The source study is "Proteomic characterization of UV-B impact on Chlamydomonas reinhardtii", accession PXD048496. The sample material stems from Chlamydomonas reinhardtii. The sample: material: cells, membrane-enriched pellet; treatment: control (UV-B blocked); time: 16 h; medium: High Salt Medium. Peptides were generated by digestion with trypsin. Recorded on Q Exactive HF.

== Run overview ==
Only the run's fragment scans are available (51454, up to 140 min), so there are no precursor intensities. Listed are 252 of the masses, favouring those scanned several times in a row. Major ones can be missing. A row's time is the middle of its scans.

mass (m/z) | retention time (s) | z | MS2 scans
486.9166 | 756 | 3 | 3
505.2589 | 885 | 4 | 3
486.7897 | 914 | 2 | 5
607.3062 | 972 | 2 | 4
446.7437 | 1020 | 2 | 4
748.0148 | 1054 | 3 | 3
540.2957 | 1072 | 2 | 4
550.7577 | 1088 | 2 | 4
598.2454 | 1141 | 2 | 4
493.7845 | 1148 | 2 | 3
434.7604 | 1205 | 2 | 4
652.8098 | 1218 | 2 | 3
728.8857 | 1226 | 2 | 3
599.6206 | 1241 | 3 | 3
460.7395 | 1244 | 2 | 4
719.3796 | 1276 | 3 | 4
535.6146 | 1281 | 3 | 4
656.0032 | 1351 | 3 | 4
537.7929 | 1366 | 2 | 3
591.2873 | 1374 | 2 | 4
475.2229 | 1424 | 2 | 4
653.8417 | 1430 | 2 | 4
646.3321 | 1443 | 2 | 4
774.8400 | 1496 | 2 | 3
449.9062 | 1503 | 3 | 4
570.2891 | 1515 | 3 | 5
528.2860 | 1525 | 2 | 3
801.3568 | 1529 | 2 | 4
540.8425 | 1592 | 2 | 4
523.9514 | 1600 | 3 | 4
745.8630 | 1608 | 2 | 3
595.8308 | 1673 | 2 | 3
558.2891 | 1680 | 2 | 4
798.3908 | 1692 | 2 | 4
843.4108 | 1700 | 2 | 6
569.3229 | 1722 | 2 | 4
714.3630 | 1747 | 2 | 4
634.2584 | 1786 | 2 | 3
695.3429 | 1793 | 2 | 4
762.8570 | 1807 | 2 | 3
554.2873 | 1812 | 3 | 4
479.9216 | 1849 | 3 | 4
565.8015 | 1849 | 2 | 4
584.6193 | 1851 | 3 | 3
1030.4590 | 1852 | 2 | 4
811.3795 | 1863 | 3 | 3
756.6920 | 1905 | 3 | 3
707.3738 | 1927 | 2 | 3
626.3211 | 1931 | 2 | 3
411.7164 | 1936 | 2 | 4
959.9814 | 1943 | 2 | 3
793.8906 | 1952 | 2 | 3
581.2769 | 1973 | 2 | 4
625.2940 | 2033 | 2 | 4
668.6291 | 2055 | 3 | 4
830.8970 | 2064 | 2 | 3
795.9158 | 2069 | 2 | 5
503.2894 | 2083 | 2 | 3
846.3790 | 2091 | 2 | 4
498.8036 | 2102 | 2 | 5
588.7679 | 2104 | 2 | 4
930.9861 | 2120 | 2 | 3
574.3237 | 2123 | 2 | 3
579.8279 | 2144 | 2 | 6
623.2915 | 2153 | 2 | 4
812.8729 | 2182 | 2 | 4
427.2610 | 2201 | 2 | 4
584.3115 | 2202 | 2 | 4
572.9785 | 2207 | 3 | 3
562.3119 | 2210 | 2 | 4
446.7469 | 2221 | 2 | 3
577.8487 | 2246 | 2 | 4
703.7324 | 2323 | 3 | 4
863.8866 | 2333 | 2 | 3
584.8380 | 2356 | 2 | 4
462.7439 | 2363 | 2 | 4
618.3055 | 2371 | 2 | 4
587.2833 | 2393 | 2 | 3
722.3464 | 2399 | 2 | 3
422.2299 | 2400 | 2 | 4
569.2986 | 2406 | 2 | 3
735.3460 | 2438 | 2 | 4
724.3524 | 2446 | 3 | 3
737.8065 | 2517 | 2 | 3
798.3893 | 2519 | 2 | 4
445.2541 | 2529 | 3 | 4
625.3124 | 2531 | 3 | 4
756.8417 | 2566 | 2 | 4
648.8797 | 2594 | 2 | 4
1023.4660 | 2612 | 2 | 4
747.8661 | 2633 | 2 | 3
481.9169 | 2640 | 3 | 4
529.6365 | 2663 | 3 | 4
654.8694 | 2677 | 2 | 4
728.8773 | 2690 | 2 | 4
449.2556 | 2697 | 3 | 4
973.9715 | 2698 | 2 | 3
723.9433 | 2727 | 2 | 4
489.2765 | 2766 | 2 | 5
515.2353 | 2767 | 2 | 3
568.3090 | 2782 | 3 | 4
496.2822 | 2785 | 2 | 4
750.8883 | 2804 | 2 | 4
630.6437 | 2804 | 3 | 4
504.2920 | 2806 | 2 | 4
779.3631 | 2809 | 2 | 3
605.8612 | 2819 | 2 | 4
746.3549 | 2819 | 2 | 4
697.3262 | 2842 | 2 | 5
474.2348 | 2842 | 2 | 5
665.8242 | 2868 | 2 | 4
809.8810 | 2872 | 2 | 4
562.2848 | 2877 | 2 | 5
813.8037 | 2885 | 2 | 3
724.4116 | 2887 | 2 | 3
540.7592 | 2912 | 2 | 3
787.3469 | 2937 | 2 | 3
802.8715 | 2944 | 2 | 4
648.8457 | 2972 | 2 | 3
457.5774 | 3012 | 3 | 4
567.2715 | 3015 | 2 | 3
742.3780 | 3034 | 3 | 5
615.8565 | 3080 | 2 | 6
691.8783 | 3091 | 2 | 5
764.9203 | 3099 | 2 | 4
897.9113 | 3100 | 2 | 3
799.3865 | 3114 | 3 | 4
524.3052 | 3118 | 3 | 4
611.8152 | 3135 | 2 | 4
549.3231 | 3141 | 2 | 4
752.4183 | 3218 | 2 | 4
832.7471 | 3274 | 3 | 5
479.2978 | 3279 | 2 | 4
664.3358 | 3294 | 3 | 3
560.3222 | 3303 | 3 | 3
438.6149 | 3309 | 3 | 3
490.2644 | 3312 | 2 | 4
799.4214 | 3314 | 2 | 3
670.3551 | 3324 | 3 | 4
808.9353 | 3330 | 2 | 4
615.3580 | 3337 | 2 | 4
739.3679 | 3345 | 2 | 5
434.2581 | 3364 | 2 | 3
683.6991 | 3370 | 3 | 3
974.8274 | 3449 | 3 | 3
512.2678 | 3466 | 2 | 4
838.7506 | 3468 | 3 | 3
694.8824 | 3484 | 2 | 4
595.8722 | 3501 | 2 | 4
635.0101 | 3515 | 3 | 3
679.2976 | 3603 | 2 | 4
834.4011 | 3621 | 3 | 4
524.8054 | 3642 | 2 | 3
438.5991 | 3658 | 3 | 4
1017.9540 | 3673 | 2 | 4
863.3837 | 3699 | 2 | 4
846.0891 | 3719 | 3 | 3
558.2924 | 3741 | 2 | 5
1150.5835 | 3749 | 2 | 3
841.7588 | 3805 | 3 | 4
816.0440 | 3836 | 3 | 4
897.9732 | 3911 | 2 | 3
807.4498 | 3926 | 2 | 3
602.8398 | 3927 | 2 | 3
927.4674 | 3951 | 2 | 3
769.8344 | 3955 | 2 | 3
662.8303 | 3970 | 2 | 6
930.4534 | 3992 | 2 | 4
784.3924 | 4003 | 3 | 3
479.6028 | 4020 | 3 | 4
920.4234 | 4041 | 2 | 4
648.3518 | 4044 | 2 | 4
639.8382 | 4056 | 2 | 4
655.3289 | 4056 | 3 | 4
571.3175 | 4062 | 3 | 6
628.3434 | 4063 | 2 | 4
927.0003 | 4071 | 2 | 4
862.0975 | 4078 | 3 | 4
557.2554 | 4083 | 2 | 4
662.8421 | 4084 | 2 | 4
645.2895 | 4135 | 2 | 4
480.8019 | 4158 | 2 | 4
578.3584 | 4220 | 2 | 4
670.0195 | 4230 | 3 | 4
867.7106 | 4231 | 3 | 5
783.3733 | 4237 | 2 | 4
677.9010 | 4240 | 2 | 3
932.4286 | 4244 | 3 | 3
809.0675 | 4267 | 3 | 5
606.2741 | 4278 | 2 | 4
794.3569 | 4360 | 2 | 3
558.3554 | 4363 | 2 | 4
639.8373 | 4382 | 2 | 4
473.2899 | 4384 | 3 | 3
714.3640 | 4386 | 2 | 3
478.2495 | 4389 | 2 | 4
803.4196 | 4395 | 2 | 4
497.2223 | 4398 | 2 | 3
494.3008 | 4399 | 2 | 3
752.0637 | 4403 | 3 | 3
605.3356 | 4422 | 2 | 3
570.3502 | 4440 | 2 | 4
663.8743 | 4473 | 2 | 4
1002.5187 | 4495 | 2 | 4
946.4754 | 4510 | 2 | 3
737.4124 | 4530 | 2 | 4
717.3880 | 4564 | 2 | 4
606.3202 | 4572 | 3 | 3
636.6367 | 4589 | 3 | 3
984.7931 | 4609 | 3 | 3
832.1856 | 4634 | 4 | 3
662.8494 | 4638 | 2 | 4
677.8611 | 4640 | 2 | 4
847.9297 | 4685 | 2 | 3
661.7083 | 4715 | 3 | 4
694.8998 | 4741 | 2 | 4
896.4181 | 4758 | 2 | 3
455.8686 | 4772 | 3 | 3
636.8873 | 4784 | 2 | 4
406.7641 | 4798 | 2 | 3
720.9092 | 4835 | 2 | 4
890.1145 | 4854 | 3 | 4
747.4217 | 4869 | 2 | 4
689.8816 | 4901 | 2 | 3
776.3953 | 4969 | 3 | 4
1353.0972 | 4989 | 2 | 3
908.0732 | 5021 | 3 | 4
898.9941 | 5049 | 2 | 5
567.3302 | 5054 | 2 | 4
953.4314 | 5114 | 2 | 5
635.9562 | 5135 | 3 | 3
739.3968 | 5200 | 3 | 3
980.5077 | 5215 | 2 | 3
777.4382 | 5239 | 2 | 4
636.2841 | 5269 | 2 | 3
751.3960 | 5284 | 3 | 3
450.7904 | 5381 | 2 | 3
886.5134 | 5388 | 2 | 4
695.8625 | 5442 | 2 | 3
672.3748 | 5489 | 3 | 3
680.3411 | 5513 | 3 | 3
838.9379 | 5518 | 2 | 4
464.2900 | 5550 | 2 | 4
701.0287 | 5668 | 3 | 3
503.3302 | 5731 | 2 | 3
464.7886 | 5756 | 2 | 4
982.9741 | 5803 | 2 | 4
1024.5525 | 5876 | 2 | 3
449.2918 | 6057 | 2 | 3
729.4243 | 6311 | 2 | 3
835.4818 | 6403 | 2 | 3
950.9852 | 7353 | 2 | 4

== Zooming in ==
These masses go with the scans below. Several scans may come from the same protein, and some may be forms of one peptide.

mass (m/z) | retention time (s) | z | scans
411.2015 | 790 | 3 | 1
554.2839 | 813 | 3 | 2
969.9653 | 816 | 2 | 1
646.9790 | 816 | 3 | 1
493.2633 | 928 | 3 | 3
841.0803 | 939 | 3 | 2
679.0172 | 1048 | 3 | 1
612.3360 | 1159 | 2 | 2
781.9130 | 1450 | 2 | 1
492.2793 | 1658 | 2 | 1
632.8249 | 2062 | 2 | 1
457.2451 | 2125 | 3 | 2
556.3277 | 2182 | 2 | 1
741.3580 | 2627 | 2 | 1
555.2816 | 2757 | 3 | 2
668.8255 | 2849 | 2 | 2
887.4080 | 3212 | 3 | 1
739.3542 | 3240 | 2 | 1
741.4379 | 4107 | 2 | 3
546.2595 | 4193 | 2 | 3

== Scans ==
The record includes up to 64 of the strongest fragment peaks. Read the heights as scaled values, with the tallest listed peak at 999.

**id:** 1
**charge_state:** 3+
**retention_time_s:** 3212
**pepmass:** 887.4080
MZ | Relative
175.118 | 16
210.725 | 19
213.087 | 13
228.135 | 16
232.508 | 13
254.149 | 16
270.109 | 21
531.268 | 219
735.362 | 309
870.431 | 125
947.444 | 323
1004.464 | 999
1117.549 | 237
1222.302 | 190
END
Candidates:
- TEEGLDPGM[+15.9949]AGGVQGQIGPDGFPC[+57.0215]VR | 0.60
- none of these | 0.40
Source protein: RRM domain-containing protein (CHLRE_17g741850v5, A8JE98), if the peptide is right
Assigned peaks:
y1 175.12
b2-H2O 213.09
VQ internal 228.14
DPG internal 270.11
y4 531.27
y6 735.36
y8 947.44
y9 1004.46
y10 1117.55

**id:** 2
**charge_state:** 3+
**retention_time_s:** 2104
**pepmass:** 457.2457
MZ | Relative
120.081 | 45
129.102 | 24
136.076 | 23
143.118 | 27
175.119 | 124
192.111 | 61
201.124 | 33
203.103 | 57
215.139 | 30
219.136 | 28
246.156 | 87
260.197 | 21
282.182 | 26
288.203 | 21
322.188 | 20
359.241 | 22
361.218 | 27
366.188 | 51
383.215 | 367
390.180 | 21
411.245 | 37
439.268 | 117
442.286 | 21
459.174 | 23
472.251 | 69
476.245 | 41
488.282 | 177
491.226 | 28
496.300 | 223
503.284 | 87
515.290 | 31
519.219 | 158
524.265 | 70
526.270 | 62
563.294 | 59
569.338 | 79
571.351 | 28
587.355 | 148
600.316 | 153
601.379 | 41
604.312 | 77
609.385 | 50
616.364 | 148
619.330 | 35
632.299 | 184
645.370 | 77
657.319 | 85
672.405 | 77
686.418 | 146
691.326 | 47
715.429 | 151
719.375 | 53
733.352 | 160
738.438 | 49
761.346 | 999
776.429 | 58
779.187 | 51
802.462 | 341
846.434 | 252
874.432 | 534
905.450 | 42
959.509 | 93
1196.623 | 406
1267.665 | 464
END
Candidates:
- FPKDSGLEIHAR | 0.95
Source protein: HTH La-type RNA-binding domain-containing protein (CHLRE_10g441200v5, A0A2K3DAI3)
Assigned peaks:
imm. F 120.08
y1 175.12
y3 2+ 192.11
y2 246.16
IHA internal 322.19
y3-NH3 366.19
y3 383.22
y4 496.30
a6 604.31
b6 632.30
a8 846.43
b8 874.43

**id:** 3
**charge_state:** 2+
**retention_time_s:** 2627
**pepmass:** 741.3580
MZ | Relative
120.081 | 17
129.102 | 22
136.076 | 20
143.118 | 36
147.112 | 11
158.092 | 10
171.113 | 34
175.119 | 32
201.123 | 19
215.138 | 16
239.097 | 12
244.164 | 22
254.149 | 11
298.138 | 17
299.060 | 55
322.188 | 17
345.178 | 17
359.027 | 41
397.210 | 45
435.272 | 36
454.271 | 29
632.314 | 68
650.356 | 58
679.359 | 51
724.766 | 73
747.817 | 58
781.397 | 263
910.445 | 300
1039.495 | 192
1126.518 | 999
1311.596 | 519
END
Candidates:
- GIGQSEEMNTLFR | 0.99
Source protein: HTH La-type RNA-binding domain-containing protein (CHLRE_10g441200v5, A0A2K3DAI3)
Assigned peaks:
imm. F 120.08
a2 143.12
y1-NH3 158.09
b2 171.11
y1 175.12
TL internal 215.14
y2 322.19
y3 435.27
y5 650.36
y6 781.40
y7 910.45
y8 1039.50
y9 1126.52
y11 1311.60

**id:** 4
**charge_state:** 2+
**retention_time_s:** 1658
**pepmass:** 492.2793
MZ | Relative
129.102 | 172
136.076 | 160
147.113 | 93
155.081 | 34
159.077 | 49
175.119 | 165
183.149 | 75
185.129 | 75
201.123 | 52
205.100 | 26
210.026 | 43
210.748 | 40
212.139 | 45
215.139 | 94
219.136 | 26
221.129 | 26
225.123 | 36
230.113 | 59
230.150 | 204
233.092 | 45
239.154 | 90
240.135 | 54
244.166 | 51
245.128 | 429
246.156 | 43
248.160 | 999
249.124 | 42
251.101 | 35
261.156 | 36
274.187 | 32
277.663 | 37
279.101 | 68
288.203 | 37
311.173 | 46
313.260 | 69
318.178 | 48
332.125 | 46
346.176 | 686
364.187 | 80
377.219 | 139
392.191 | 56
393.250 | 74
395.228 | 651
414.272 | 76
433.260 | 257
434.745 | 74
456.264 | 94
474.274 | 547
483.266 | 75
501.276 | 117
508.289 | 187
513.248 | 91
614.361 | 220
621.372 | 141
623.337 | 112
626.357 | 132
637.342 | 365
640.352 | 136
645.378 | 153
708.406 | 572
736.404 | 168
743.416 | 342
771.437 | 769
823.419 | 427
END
Candidates:
- APAATPQVTK | 0.90
Source protein: HTH La-type RNA-binding domain-containing protein (CHLRE_10g441200v5, A0A2K3DAI3)
Assigned peaks:
y1-H2O 129.10
y1 147.11
a3 212.14
y2-H2O 230.15
b3 240.14
y2 248.16
b4 311.17
prec-H2O 2+ 483.27
b7 637.34
a8 708.41
b8 736.40

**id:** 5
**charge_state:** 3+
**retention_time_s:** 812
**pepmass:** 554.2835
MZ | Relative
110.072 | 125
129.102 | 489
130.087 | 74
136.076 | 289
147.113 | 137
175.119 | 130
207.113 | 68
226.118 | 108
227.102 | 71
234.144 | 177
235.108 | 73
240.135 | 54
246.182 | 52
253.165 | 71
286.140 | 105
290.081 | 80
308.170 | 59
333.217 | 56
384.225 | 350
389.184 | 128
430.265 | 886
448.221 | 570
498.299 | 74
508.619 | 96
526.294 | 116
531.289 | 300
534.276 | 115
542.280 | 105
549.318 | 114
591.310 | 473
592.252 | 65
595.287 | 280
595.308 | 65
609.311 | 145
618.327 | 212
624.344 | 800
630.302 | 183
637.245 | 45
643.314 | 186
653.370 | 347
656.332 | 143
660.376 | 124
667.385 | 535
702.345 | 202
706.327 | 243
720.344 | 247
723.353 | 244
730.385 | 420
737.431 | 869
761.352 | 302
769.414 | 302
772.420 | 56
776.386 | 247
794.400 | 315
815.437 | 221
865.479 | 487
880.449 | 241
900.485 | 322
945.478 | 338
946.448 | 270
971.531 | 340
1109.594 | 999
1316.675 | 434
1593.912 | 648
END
Candidates:
- MKETAEAYLGHPVSK | 0.99
Source protein: Uncharacterized protein (CHLRE_09g393200v5, A0A2K3DDD4)
Assigned peaks:
imm. H 110.07
y1-H2O 129.10
y1-NH3 130.09
imm. Y 136.08
y1 147.11
y2 234.14
LGH internal 308.17
y3 333.22
b3 389.18
y4 430.27
y10-NH3 2+ 542.28
y5-H2O 549.32
y6 624.34
y7 737.43
b7 761.35
y8 900.49
y9 971.53

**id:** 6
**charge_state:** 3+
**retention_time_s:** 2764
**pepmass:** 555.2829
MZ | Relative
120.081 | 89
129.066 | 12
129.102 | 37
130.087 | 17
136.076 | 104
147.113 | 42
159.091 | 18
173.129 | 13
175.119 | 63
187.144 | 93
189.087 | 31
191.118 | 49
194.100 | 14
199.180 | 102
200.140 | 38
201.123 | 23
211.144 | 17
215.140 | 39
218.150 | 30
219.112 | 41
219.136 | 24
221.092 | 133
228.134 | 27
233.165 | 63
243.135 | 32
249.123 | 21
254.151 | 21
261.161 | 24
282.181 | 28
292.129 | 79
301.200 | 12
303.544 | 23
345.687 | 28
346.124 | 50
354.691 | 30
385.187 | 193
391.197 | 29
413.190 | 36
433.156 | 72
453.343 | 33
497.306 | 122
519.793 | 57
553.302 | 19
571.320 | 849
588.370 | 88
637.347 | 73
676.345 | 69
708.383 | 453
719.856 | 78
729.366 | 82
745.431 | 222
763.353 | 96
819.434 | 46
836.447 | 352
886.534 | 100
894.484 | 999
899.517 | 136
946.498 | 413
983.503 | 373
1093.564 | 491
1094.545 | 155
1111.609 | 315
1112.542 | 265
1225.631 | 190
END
Candidates:
- GYAFIEFQHPEVAR | 0.90
Source protein: Uncharacterized protein (CHLRE_08g368500v5, A8J450)
Assigned peaks:
imm. F 120.08
imm. Y 136.08
y1 175.12
AF-CO internal 191.12
IE-CO internal 215.14
AF internal 219.11
b2 221.09
FI-CO internal 233.17
IE internal 243.14
FI internal 261.16
b3 292.13
y6-H2O 2+ 345.69
y6 2+ 354.69
FQH internal 413.19
y5-H2O 553.30
y5 571.32
y6 708.38
y7 836.45
y8 983.50
y9-H2O 1094.55
y9 1112.54
y10 1225.63

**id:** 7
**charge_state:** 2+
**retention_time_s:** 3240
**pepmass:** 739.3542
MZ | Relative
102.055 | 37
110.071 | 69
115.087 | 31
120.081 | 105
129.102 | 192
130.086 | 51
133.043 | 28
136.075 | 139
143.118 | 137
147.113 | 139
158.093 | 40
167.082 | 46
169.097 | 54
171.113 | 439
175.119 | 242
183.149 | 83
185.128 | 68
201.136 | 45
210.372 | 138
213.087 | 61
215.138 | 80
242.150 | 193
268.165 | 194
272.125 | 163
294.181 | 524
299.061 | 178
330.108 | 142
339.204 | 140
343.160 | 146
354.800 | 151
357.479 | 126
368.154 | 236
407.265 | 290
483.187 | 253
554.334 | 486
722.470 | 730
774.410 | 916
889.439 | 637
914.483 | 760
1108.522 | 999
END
Candidates:
- VAAEAM[+15.9949]DGYFIFK | 0.99
Source protein: Uncharacterized protein (CHLRE_08g368500v5, A8J450)
Assigned peaks:
imm. E 102.06
imm. F 120.08
y1-H2O 129.10
y1-NH3 130.09
imm. Y 136.08
a2 143.12
y1 147.11
b2 171.11
b3 242.15
AAE internal 272.13
y2 294.18
AAEA internal 343.16
y3 407.27
DGYF internal 483.19
y4 554.33
y6 774.41
y7 889.44

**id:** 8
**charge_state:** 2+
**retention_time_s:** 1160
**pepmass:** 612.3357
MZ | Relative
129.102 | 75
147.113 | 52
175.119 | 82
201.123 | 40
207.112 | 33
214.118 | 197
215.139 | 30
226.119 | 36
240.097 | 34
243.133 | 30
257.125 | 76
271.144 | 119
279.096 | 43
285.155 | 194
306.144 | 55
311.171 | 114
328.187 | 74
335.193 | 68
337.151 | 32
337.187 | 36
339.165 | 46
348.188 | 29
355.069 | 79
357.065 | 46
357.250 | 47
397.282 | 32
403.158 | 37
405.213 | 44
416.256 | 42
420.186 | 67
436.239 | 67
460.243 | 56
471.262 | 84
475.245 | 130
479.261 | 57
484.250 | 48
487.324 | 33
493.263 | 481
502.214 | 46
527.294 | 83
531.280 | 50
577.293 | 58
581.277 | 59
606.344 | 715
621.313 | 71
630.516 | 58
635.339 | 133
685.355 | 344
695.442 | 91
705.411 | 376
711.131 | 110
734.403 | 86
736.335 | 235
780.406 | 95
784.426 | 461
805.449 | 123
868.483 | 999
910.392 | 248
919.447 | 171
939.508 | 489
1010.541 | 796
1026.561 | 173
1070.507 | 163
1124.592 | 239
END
Candidates:
- VNAAYVIGTSTK | 0.99
Source protein: Uncharacterized protein (CHLRE_01g011000v5, A8HP90)
Assigned peaks:
y1-H2O 129.10
y1 147.11
b2 214.12
NAA internal 257.13
b3 285.16
AAY internal 306.14
y3 335.19
b4-NH3 339.17
AAYV internal 405.21
NAAY internal 420.19
y4 436.24
y5-H2O 475.25
y5 493.26
y6 606.34
y7 705.41
y8 868.48
y9 939.51
y10 1010.54
y11 1124.59

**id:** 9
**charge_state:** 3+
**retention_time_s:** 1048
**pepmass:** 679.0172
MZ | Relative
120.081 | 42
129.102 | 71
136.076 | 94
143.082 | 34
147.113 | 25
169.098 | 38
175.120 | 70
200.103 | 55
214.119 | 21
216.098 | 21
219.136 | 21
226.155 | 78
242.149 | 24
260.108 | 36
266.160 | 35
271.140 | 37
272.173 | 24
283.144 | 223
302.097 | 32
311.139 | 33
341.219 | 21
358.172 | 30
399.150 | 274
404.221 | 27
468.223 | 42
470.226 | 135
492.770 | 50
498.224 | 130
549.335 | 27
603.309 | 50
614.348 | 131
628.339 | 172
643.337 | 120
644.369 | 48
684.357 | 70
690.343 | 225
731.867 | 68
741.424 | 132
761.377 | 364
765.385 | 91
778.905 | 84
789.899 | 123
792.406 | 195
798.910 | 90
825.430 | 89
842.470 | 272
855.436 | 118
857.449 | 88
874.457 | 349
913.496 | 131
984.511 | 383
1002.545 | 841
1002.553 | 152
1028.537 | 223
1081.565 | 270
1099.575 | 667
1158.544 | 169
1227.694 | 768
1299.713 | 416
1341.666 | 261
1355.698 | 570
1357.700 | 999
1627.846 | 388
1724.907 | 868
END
Candidates:
- FYPADDVPKPLSHNAVHK | 0.90
Source protein: Uncharacterized protein (CHLRE_01g011000v5, A8HP90)
Assigned peaks:
imm. F 120.08
y1-H2O 129.10
imm. Y 136.08
y1 147.11
y2-H2O 266.16
a2 283.14
ADD internal 302.10
b2 311.14
PADD internal 399.15
y9-H2O 2+ 492.77
y11 2+ 614.35
y14 2+ 778.91
y7 792.41
y9 1002.55
y11 1227.69
y15 1627.85
y16 1724.91
Further peaks fit a co-eluting peptide: MQADATLPVEQR, charge 2, m/z 679.84; its peaks: y1 175.12, b2 260.11, y5 628.34, y6 741.42, y7 842.47, y9 1028.54, y10 1099.58

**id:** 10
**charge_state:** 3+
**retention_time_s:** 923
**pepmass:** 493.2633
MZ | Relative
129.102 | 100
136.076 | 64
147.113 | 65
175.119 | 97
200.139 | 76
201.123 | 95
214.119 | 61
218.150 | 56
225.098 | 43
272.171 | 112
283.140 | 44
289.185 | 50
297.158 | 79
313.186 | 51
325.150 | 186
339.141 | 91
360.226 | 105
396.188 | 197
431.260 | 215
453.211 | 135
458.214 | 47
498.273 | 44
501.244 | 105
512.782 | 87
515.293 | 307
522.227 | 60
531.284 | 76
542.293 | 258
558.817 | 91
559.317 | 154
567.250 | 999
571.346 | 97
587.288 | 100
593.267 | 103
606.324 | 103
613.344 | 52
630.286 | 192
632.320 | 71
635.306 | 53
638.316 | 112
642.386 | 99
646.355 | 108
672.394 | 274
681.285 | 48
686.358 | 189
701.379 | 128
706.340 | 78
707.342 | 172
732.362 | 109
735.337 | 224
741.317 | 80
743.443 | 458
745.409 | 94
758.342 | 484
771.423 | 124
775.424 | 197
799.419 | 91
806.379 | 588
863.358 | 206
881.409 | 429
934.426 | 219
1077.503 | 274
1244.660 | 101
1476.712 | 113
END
Candidates:
- DLSHNPAALQAAAAK | 0.99
Source protein: HTH La-type RNA-binding domain-containing protein (CHLRE_10g441200v5, A0A2K3DAI3)
Assigned peaks:
y1-H2O 129.10
y1 147.11
y2-H2O 200.14
a2 201.12
AAA internal 214.12
y2 218.15
NPA internal 283.14
y3 289.19
ALQ internal 313.19
SHN internal 339.14
y4 360.23
y5 431.26
b4 453.21
y6-NH3 542.29
y6 559.32
b5 567.25
y7 672.39
a7 707.34
b7 735.34
y8 743.44
b8 806.38

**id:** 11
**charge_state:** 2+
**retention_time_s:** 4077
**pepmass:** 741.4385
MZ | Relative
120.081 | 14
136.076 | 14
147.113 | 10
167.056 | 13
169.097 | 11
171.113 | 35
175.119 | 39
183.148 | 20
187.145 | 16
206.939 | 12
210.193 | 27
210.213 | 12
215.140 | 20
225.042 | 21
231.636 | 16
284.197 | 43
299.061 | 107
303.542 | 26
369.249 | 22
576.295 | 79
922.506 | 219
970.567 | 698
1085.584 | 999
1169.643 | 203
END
Candidates:
- VALLDGPNTVLTLR | 0.90
Source protein: Uncharacterized protein (CHLRE_09g416800v5, A8J525)
Assigned peaks:
b2 171.11
y1 175.12
LT-CO internal 187.15
LT internal 215.14
b3 284.20
y9 970.57

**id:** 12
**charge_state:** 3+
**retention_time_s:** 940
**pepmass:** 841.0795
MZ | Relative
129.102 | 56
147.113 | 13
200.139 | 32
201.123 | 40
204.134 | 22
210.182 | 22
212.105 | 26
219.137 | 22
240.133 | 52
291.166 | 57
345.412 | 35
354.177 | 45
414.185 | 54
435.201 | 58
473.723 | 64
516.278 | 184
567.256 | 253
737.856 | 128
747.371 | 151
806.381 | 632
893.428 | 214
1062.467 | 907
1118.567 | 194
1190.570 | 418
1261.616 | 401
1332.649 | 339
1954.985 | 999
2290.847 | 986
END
Relative to scan 10, this peptide measures about 1043.45 Da heavier. The peaks in common include scan 10's b5, b8 and y1. Shifted by that mass: that scan's y2 to 1261.62 (y13 here), y3 to 1332.65 (y14 here).
Candidates:
- DLSHNPAALQAAAAKGEEGSSPQSGK | 0.99
Source protein: HTH La-type RNA-binding domain-containing protein (CHLRE_10g441200v5, A0A2K3DAI3)
Assigned peaks:
y1-H2O 129.10
y1 147.11
AK internal 200.14
a2 201.12
y2 204.13
NP internal 212.11
PAA internal 240.13
y3 291.17
NPAA internal 354.18
b4-H2O 435.20
y5 516.28
b5 567.26
y16 2+ 737.86
y8 747.37
b8 806.38
y11 1062.47
b11 1118.57
y12 1190.57
y13 1261.62
y14 1332.65
y21 1954.99

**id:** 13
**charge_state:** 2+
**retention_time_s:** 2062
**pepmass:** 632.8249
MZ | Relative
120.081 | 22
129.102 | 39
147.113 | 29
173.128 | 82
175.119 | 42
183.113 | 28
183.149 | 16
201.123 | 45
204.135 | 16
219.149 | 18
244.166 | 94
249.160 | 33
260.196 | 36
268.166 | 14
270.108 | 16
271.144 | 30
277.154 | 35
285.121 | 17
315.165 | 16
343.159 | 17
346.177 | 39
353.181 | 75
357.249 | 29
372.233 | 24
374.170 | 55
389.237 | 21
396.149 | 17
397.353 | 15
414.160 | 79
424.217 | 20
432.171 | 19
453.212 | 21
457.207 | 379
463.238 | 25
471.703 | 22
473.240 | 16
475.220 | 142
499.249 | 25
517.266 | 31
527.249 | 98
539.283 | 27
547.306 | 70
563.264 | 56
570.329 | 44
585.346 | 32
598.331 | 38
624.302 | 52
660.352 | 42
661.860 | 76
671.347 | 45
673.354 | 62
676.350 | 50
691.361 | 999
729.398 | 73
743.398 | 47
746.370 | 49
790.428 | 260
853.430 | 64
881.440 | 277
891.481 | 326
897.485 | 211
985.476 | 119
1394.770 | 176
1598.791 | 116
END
Candidates:
- [-17.0265]-QYVTVGSGTELK | 0.99
Source protein: Uncharacterized protein (CHLRE_09g416800v5, A8J525)
Assigned peaks:
y1-H2O 129.10
y1 147.11
VT-CO internal 173.13
VT-H2O internal 183.11
VT internal 201.12
y2 260.20
a3 346.18
b3 374.17
y3 389.24
b4-H2O 457.21
b4 475.22
y5 547.31
y7-H2O 673.35
y7 691.36
y8 790.43
y9 891.48

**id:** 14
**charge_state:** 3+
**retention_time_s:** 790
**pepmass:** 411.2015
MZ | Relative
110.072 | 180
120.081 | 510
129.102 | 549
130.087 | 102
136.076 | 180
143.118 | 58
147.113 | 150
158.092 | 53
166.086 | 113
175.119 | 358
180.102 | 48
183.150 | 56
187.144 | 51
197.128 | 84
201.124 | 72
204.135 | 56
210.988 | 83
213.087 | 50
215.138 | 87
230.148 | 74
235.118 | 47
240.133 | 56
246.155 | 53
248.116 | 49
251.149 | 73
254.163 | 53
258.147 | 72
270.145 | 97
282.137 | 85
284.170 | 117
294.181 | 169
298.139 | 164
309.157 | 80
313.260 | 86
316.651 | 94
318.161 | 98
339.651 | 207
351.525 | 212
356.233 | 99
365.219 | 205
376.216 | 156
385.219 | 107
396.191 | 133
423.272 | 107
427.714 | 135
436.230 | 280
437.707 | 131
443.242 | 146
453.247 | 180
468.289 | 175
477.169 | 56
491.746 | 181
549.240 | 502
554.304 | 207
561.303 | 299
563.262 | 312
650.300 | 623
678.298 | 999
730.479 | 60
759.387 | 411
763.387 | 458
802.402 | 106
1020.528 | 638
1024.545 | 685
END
Candidates:
- DGDRPHLM[+15.9949]KF | 0.90
Source protein: Uncharacterized protein (CHLRE_01g011000v5, A8HP90)
Assigned peaks:
imm. H 110.07
imm. F 120.08
y1 166.09
y2 294.18
b6 2+ 339.65
b7 2+ 396.19
y4 554.30
a6 650.30
b6 678.30

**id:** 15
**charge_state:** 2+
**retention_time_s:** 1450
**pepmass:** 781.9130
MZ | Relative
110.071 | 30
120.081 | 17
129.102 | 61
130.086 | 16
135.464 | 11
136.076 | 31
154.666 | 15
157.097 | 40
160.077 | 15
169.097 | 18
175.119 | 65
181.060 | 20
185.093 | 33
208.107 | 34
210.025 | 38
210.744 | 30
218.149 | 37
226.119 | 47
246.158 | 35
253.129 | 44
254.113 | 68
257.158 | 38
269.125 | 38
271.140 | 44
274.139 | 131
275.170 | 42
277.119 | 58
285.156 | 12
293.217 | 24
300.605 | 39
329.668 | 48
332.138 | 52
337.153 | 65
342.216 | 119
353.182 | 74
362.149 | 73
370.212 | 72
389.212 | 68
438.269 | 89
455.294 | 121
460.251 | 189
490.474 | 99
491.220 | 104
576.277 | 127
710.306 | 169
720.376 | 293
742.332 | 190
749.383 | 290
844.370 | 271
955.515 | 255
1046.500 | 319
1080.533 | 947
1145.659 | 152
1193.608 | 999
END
Candidates:
- [+27.9949]-KNVLSQEYIANQK | 0.80
- K[+27.9949]NVLSQEYIANQK | 0.10
Same sequence; the site is what is uncertain.
Source protein: Uncharacterized protein (CHLRE_01g011000v5, A8HP90)
Assigned peaks, taking the likeliest candidate:
a1 129.10
y1-NH3 130.09
imm. Y 136.08
b1 157.10
b2-H2O 253.13
b2-NH3 254.11
y2-H2O 257.16
b2 271.14
y2 275.17
a3 342.22
b3-NH3 353.18
b3 370.21
y3 389.21
y4 460.25
y9 1080.53
y10 1193.61

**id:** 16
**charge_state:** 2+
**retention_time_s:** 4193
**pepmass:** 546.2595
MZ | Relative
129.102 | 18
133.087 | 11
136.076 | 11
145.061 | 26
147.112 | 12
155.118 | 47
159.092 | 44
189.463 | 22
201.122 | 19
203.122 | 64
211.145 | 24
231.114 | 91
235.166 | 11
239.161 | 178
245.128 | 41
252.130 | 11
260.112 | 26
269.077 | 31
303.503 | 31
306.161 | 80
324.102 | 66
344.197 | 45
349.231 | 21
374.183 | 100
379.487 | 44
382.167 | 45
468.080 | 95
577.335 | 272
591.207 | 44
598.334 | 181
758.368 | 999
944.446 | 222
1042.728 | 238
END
Candidates:
- FWC[+57.0215]YFLR | 0.95
Source protein: HTH La-type RNA-binding domain-containing protein (CHLRE_10g441200v5, A0A2K3DAI3)
Assigned peaks:
imm. Y 136.08
imm. W 159.09
a2 306.16
C[+57.0215]Y internal 324.10
y4 598.33
y5 758.37
y6 944.45

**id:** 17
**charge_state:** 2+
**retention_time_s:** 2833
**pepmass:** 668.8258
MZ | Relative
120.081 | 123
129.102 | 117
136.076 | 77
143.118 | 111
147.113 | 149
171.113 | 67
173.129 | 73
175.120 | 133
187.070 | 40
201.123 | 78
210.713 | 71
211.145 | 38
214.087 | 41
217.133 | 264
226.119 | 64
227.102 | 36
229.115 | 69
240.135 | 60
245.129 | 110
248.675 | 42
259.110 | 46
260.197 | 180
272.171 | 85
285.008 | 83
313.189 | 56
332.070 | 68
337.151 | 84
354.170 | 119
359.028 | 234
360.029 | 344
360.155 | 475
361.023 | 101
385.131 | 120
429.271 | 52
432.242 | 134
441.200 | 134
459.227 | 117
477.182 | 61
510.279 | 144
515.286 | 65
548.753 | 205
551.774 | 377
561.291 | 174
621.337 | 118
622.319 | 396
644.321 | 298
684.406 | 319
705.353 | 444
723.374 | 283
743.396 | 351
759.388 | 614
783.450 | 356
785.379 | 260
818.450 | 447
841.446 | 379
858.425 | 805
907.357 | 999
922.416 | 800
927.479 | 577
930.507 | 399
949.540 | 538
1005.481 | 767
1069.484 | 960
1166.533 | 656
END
Candidates:
- GLPFDVM[+15.9949]EGDIK | 0.99
Source protein: RRM domain-containing protein (CHLRE_17g741850v5, A8JE98)
Assigned peaks:
imm. F 120.08
y1-H2O 129.10
a2 143.12
y1 147.11
b2 171.11
y2 260.20
PFD internal 360.16
y4 432.24
y5 561.29
y6-CH4SO 644.32
y7-CH4SO 743.40
y8 922.42
y9-CH4SO 1005.48
y9 1069.48
y10 1166.53

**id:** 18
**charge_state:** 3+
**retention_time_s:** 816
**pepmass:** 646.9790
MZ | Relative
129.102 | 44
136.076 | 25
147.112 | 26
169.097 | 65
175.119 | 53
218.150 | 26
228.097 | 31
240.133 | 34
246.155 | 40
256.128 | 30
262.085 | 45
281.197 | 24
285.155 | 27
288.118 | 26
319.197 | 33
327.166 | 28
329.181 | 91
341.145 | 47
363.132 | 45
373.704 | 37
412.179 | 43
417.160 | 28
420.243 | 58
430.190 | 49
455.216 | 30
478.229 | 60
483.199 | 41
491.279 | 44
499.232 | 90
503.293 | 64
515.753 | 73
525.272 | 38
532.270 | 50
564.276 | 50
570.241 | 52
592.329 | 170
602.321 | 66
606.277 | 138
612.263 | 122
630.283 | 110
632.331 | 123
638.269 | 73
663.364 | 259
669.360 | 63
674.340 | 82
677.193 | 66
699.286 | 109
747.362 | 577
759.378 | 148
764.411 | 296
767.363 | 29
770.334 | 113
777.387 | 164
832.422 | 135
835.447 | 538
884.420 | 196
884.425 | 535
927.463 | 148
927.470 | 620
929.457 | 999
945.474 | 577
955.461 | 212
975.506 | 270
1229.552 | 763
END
Candidates:
- AATDAEASASASAATATATTAK | 0.99
Source protein: Uncharacterized protein (CHLRE_06g296500v5, A8IPD5)
Assigned peaks:
y1-H2O 129.10
y1 147.11
y2 218.15
ATD internal 288.12
y3 319.20
b4-H2O 341.15
y8-H2O 2+ 373.70
b5-H2O 412.18
TDAE internal 417.16
y4 420.24
b5 430.19
y5 491.28
y6 592.33
b7-H2O 612.26
y7 663.36
b8-H2O 699.29
y8 764.41
b9-H2O 770.33
y9 835.45
y11-H2O 975.51

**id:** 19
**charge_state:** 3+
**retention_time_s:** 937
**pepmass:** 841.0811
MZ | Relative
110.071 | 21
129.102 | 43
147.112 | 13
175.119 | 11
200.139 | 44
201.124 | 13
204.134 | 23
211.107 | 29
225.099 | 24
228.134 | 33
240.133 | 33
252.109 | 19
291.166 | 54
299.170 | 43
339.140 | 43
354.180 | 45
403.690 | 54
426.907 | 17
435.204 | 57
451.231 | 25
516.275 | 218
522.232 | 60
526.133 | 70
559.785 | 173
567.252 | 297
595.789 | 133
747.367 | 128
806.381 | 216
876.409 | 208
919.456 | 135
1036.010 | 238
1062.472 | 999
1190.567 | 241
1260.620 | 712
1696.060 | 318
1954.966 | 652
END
Same precursor as scan 12 and at about the same time. The peaks in common include scan 12's y1, y2, y3, y5, y8, y11, y12 and y21.
Candidates:
- DLSHNPAALQAAAAKGEEGSSPQSGK | 0.99
Source protein: HTH La-type RNA-binding domain-containing protein (CHLRE_10g441200v5, A0A2K3DAI3)
Assigned peaks:
imm. H 110.07
y1-H2O 129.10
y1 147.11
AK internal 200.14
a2 201.12
y2 204.13
b2-H2O 211.11
SH internal 225.10
PAA internal 240.13
HN internal 252.11
y3 291.17
SHN internal 339.14
b8 2+ 403.69
b4-H2O 435.20
b9-H2O 2+ 451.23
y5 516.28
b11 2+ 559.79
b5 567.25
y12 2+ 595.79
y8 747.37
b8 806.38
y9 876.41
b9 919.46
y11 1062.47
y12 1190.57
b13 1260.62
y21 1954.97

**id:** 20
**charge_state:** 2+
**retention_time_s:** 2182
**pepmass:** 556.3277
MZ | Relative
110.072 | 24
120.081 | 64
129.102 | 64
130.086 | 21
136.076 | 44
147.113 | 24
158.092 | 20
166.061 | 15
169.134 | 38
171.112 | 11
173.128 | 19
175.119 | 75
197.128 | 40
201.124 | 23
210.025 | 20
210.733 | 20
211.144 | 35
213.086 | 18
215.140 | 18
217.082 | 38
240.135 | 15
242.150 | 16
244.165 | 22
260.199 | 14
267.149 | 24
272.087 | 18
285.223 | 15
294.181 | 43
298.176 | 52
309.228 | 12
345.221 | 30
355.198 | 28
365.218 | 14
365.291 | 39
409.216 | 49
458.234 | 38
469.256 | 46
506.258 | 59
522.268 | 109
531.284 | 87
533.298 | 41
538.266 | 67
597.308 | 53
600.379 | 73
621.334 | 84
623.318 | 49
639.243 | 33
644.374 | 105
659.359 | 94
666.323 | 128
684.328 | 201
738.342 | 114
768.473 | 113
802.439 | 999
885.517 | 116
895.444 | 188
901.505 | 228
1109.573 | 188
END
Candidates:
- LPVSALGEGLR | 0.99
Source protein: HTH La-type RNA-binding domain-containing protein (CHLRE_10g441200v5, A0A2K3DAI3)
Assigned peaks:
y1-NH3 158.09
y1 175.12
b2 211.14
ALG internal 242.15
y3 345.22
PVSA internal 355.20
y5 531.28
y6 644.37
y8 802.44
y9 901.51

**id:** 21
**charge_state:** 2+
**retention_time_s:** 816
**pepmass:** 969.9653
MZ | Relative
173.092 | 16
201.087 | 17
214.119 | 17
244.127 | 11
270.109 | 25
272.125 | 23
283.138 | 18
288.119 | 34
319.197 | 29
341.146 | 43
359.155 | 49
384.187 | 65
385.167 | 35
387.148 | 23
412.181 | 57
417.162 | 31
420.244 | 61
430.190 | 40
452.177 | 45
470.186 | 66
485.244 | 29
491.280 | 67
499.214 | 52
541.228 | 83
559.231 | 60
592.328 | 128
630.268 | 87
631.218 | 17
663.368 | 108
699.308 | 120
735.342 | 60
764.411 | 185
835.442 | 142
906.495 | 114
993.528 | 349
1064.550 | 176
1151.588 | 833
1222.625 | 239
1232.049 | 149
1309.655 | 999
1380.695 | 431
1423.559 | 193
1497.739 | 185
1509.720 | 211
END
Same neutral mass as scan 18, in a different charge state and at about the same time. Recurring here: that scan's b5, y3, y4, y5, y6, y7, y8 and y9.
Candidates:
- AATDAEASASASAATATATTAK | 0.99
Source protein: Uncharacterized protein (CHLRE_06g296500v5, A8IPD5)
Assigned peaks:
AT internal 173.09
AE internal 201.09
b3 244.13
ATD-H2O internal 270.11
AEA internal 272.13
ATD internal 288.12
y3 319.20
b4-H2O 341.15
b4 359.16
DAEA internal 387.15
b5-H2O 412.18
TDAE internal 417.16
y4 420.24
b5 430.19
y5 491.28
b6-H2O 541.23
b6 559.23
y6 592.33
b7 630.27
y7 663.37
y8 764.41
y9 835.44
y10 906.50
y11 993.53
y12 1064.55
y13 1151.59
y14 1222.63
y15 1309.66
y16 1380.70
y17 1509.72

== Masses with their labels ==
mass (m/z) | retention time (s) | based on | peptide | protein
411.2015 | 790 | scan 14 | DGDRPHLM[+15.9949]KF | Uncharacterized protein (A8HP90)
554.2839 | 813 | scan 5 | MKETAEAYLGHPVSK | Uncharacterized protein (A0A2K3DDD4)
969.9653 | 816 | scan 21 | AATDAEASASASAATATATTAK | Uncharacterized protein (A8IPD5)
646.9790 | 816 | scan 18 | AATDAEASASASAATATATTAK | Uncharacterized protein (A8IPD5)
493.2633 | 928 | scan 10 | DLSHNPAALQAAAAK | HTH La-type RNA-binding domain-containing protein (A0A2K3DAI3)
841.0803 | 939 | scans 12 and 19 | DLSHNPAALQAAAAKGEEGSSPQSGK | HTH La-type RNA-binding domain-containing protein (A0A2K3DAI3)
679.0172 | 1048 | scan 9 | FYPADDVPKPLSHNAVHK | Uncharacterized protein (A8HP90)
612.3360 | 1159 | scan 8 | VNAAYVIGTSTK | Uncharacterized protein (A8HP90)
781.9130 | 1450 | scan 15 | [+27.9949]-KNVLSQEYIANQK (site uncertain) | Uncharacterized protein (A8HP90)
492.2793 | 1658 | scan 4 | APAATPQVTK | HTH La-type RNA-binding domain-containing protein (A0A2K3DAI3)
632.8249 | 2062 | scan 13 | [-17.0265]-QYVTVGSGTELK | Uncharacterized protein (A8J525)
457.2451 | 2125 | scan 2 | FPKDSGLEIHAR | HTH La-type RNA-binding domain-containing protein (A0A2K3DAI3)
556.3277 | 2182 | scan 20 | LPVSALGEGLR | HTH La-type RNA-binding domain-containing protein (A0A2K3DAI3)
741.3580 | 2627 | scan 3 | GIGQSEEMNTLFR | HTH La-type RNA-binding domain-containing protein (A0A2K3DAI3)
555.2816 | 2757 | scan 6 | GYAFIEFQHPEVAR | Uncharacterized protein (A8J450)
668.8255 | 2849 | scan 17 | GLPFDVM[+15.9949]EGDIK | RRM domain-containing protein (A8JE98)
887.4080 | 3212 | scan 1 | TEEGLDPGM[+15.9949]AGGVQGQIGPDGFPC[+57.0215]VR (uncertain) | RRM domain-containing protein (A8JE98), if the peptide is right
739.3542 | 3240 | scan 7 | VAAEAM[+15.9949]DGYFIFK | Uncharacterized protein (A8J450)
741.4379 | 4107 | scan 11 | VALLDGPNTVLTLR | Uncharacterized protein (A8J525)
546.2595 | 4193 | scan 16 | FWC[+57.0215]YFLR | HTH La-type RNA-binding domain-containing protein (A0A2K3DAI3)

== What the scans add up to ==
- Scans 2, 3, 4, 10, 12, 16, 19 and 20: 7 peptides of HTH La-type RNA-binding domain-containing protein (CHLRE_10g441200v5, A0A2K3DAI3). These scans cover residues 18-27, 218-228, 509-534, 856-875 and 954-965 of its 1018 residues.
- Scans 6 and 7: 2 peptides of Uncharacterized protein (CHLRE_08g368500v5, A8J450). These scans cover residues 66-92 of its 181 residues.
- Scans 8, 9, 14 and 15: 4 peptides of Uncharacterized protein (CHLRE_01g011000v5, A8HP90). These scans cover residues 56-73, 126-137, 176-188 and 214-223 of its 223 residues.
- Scans 11 and 13: 2 peptides of Uncharacterized protein (CHLRE_09g416800v5, A8J525). These scans cover residues 52-63 and 120-133 of its 213 residues.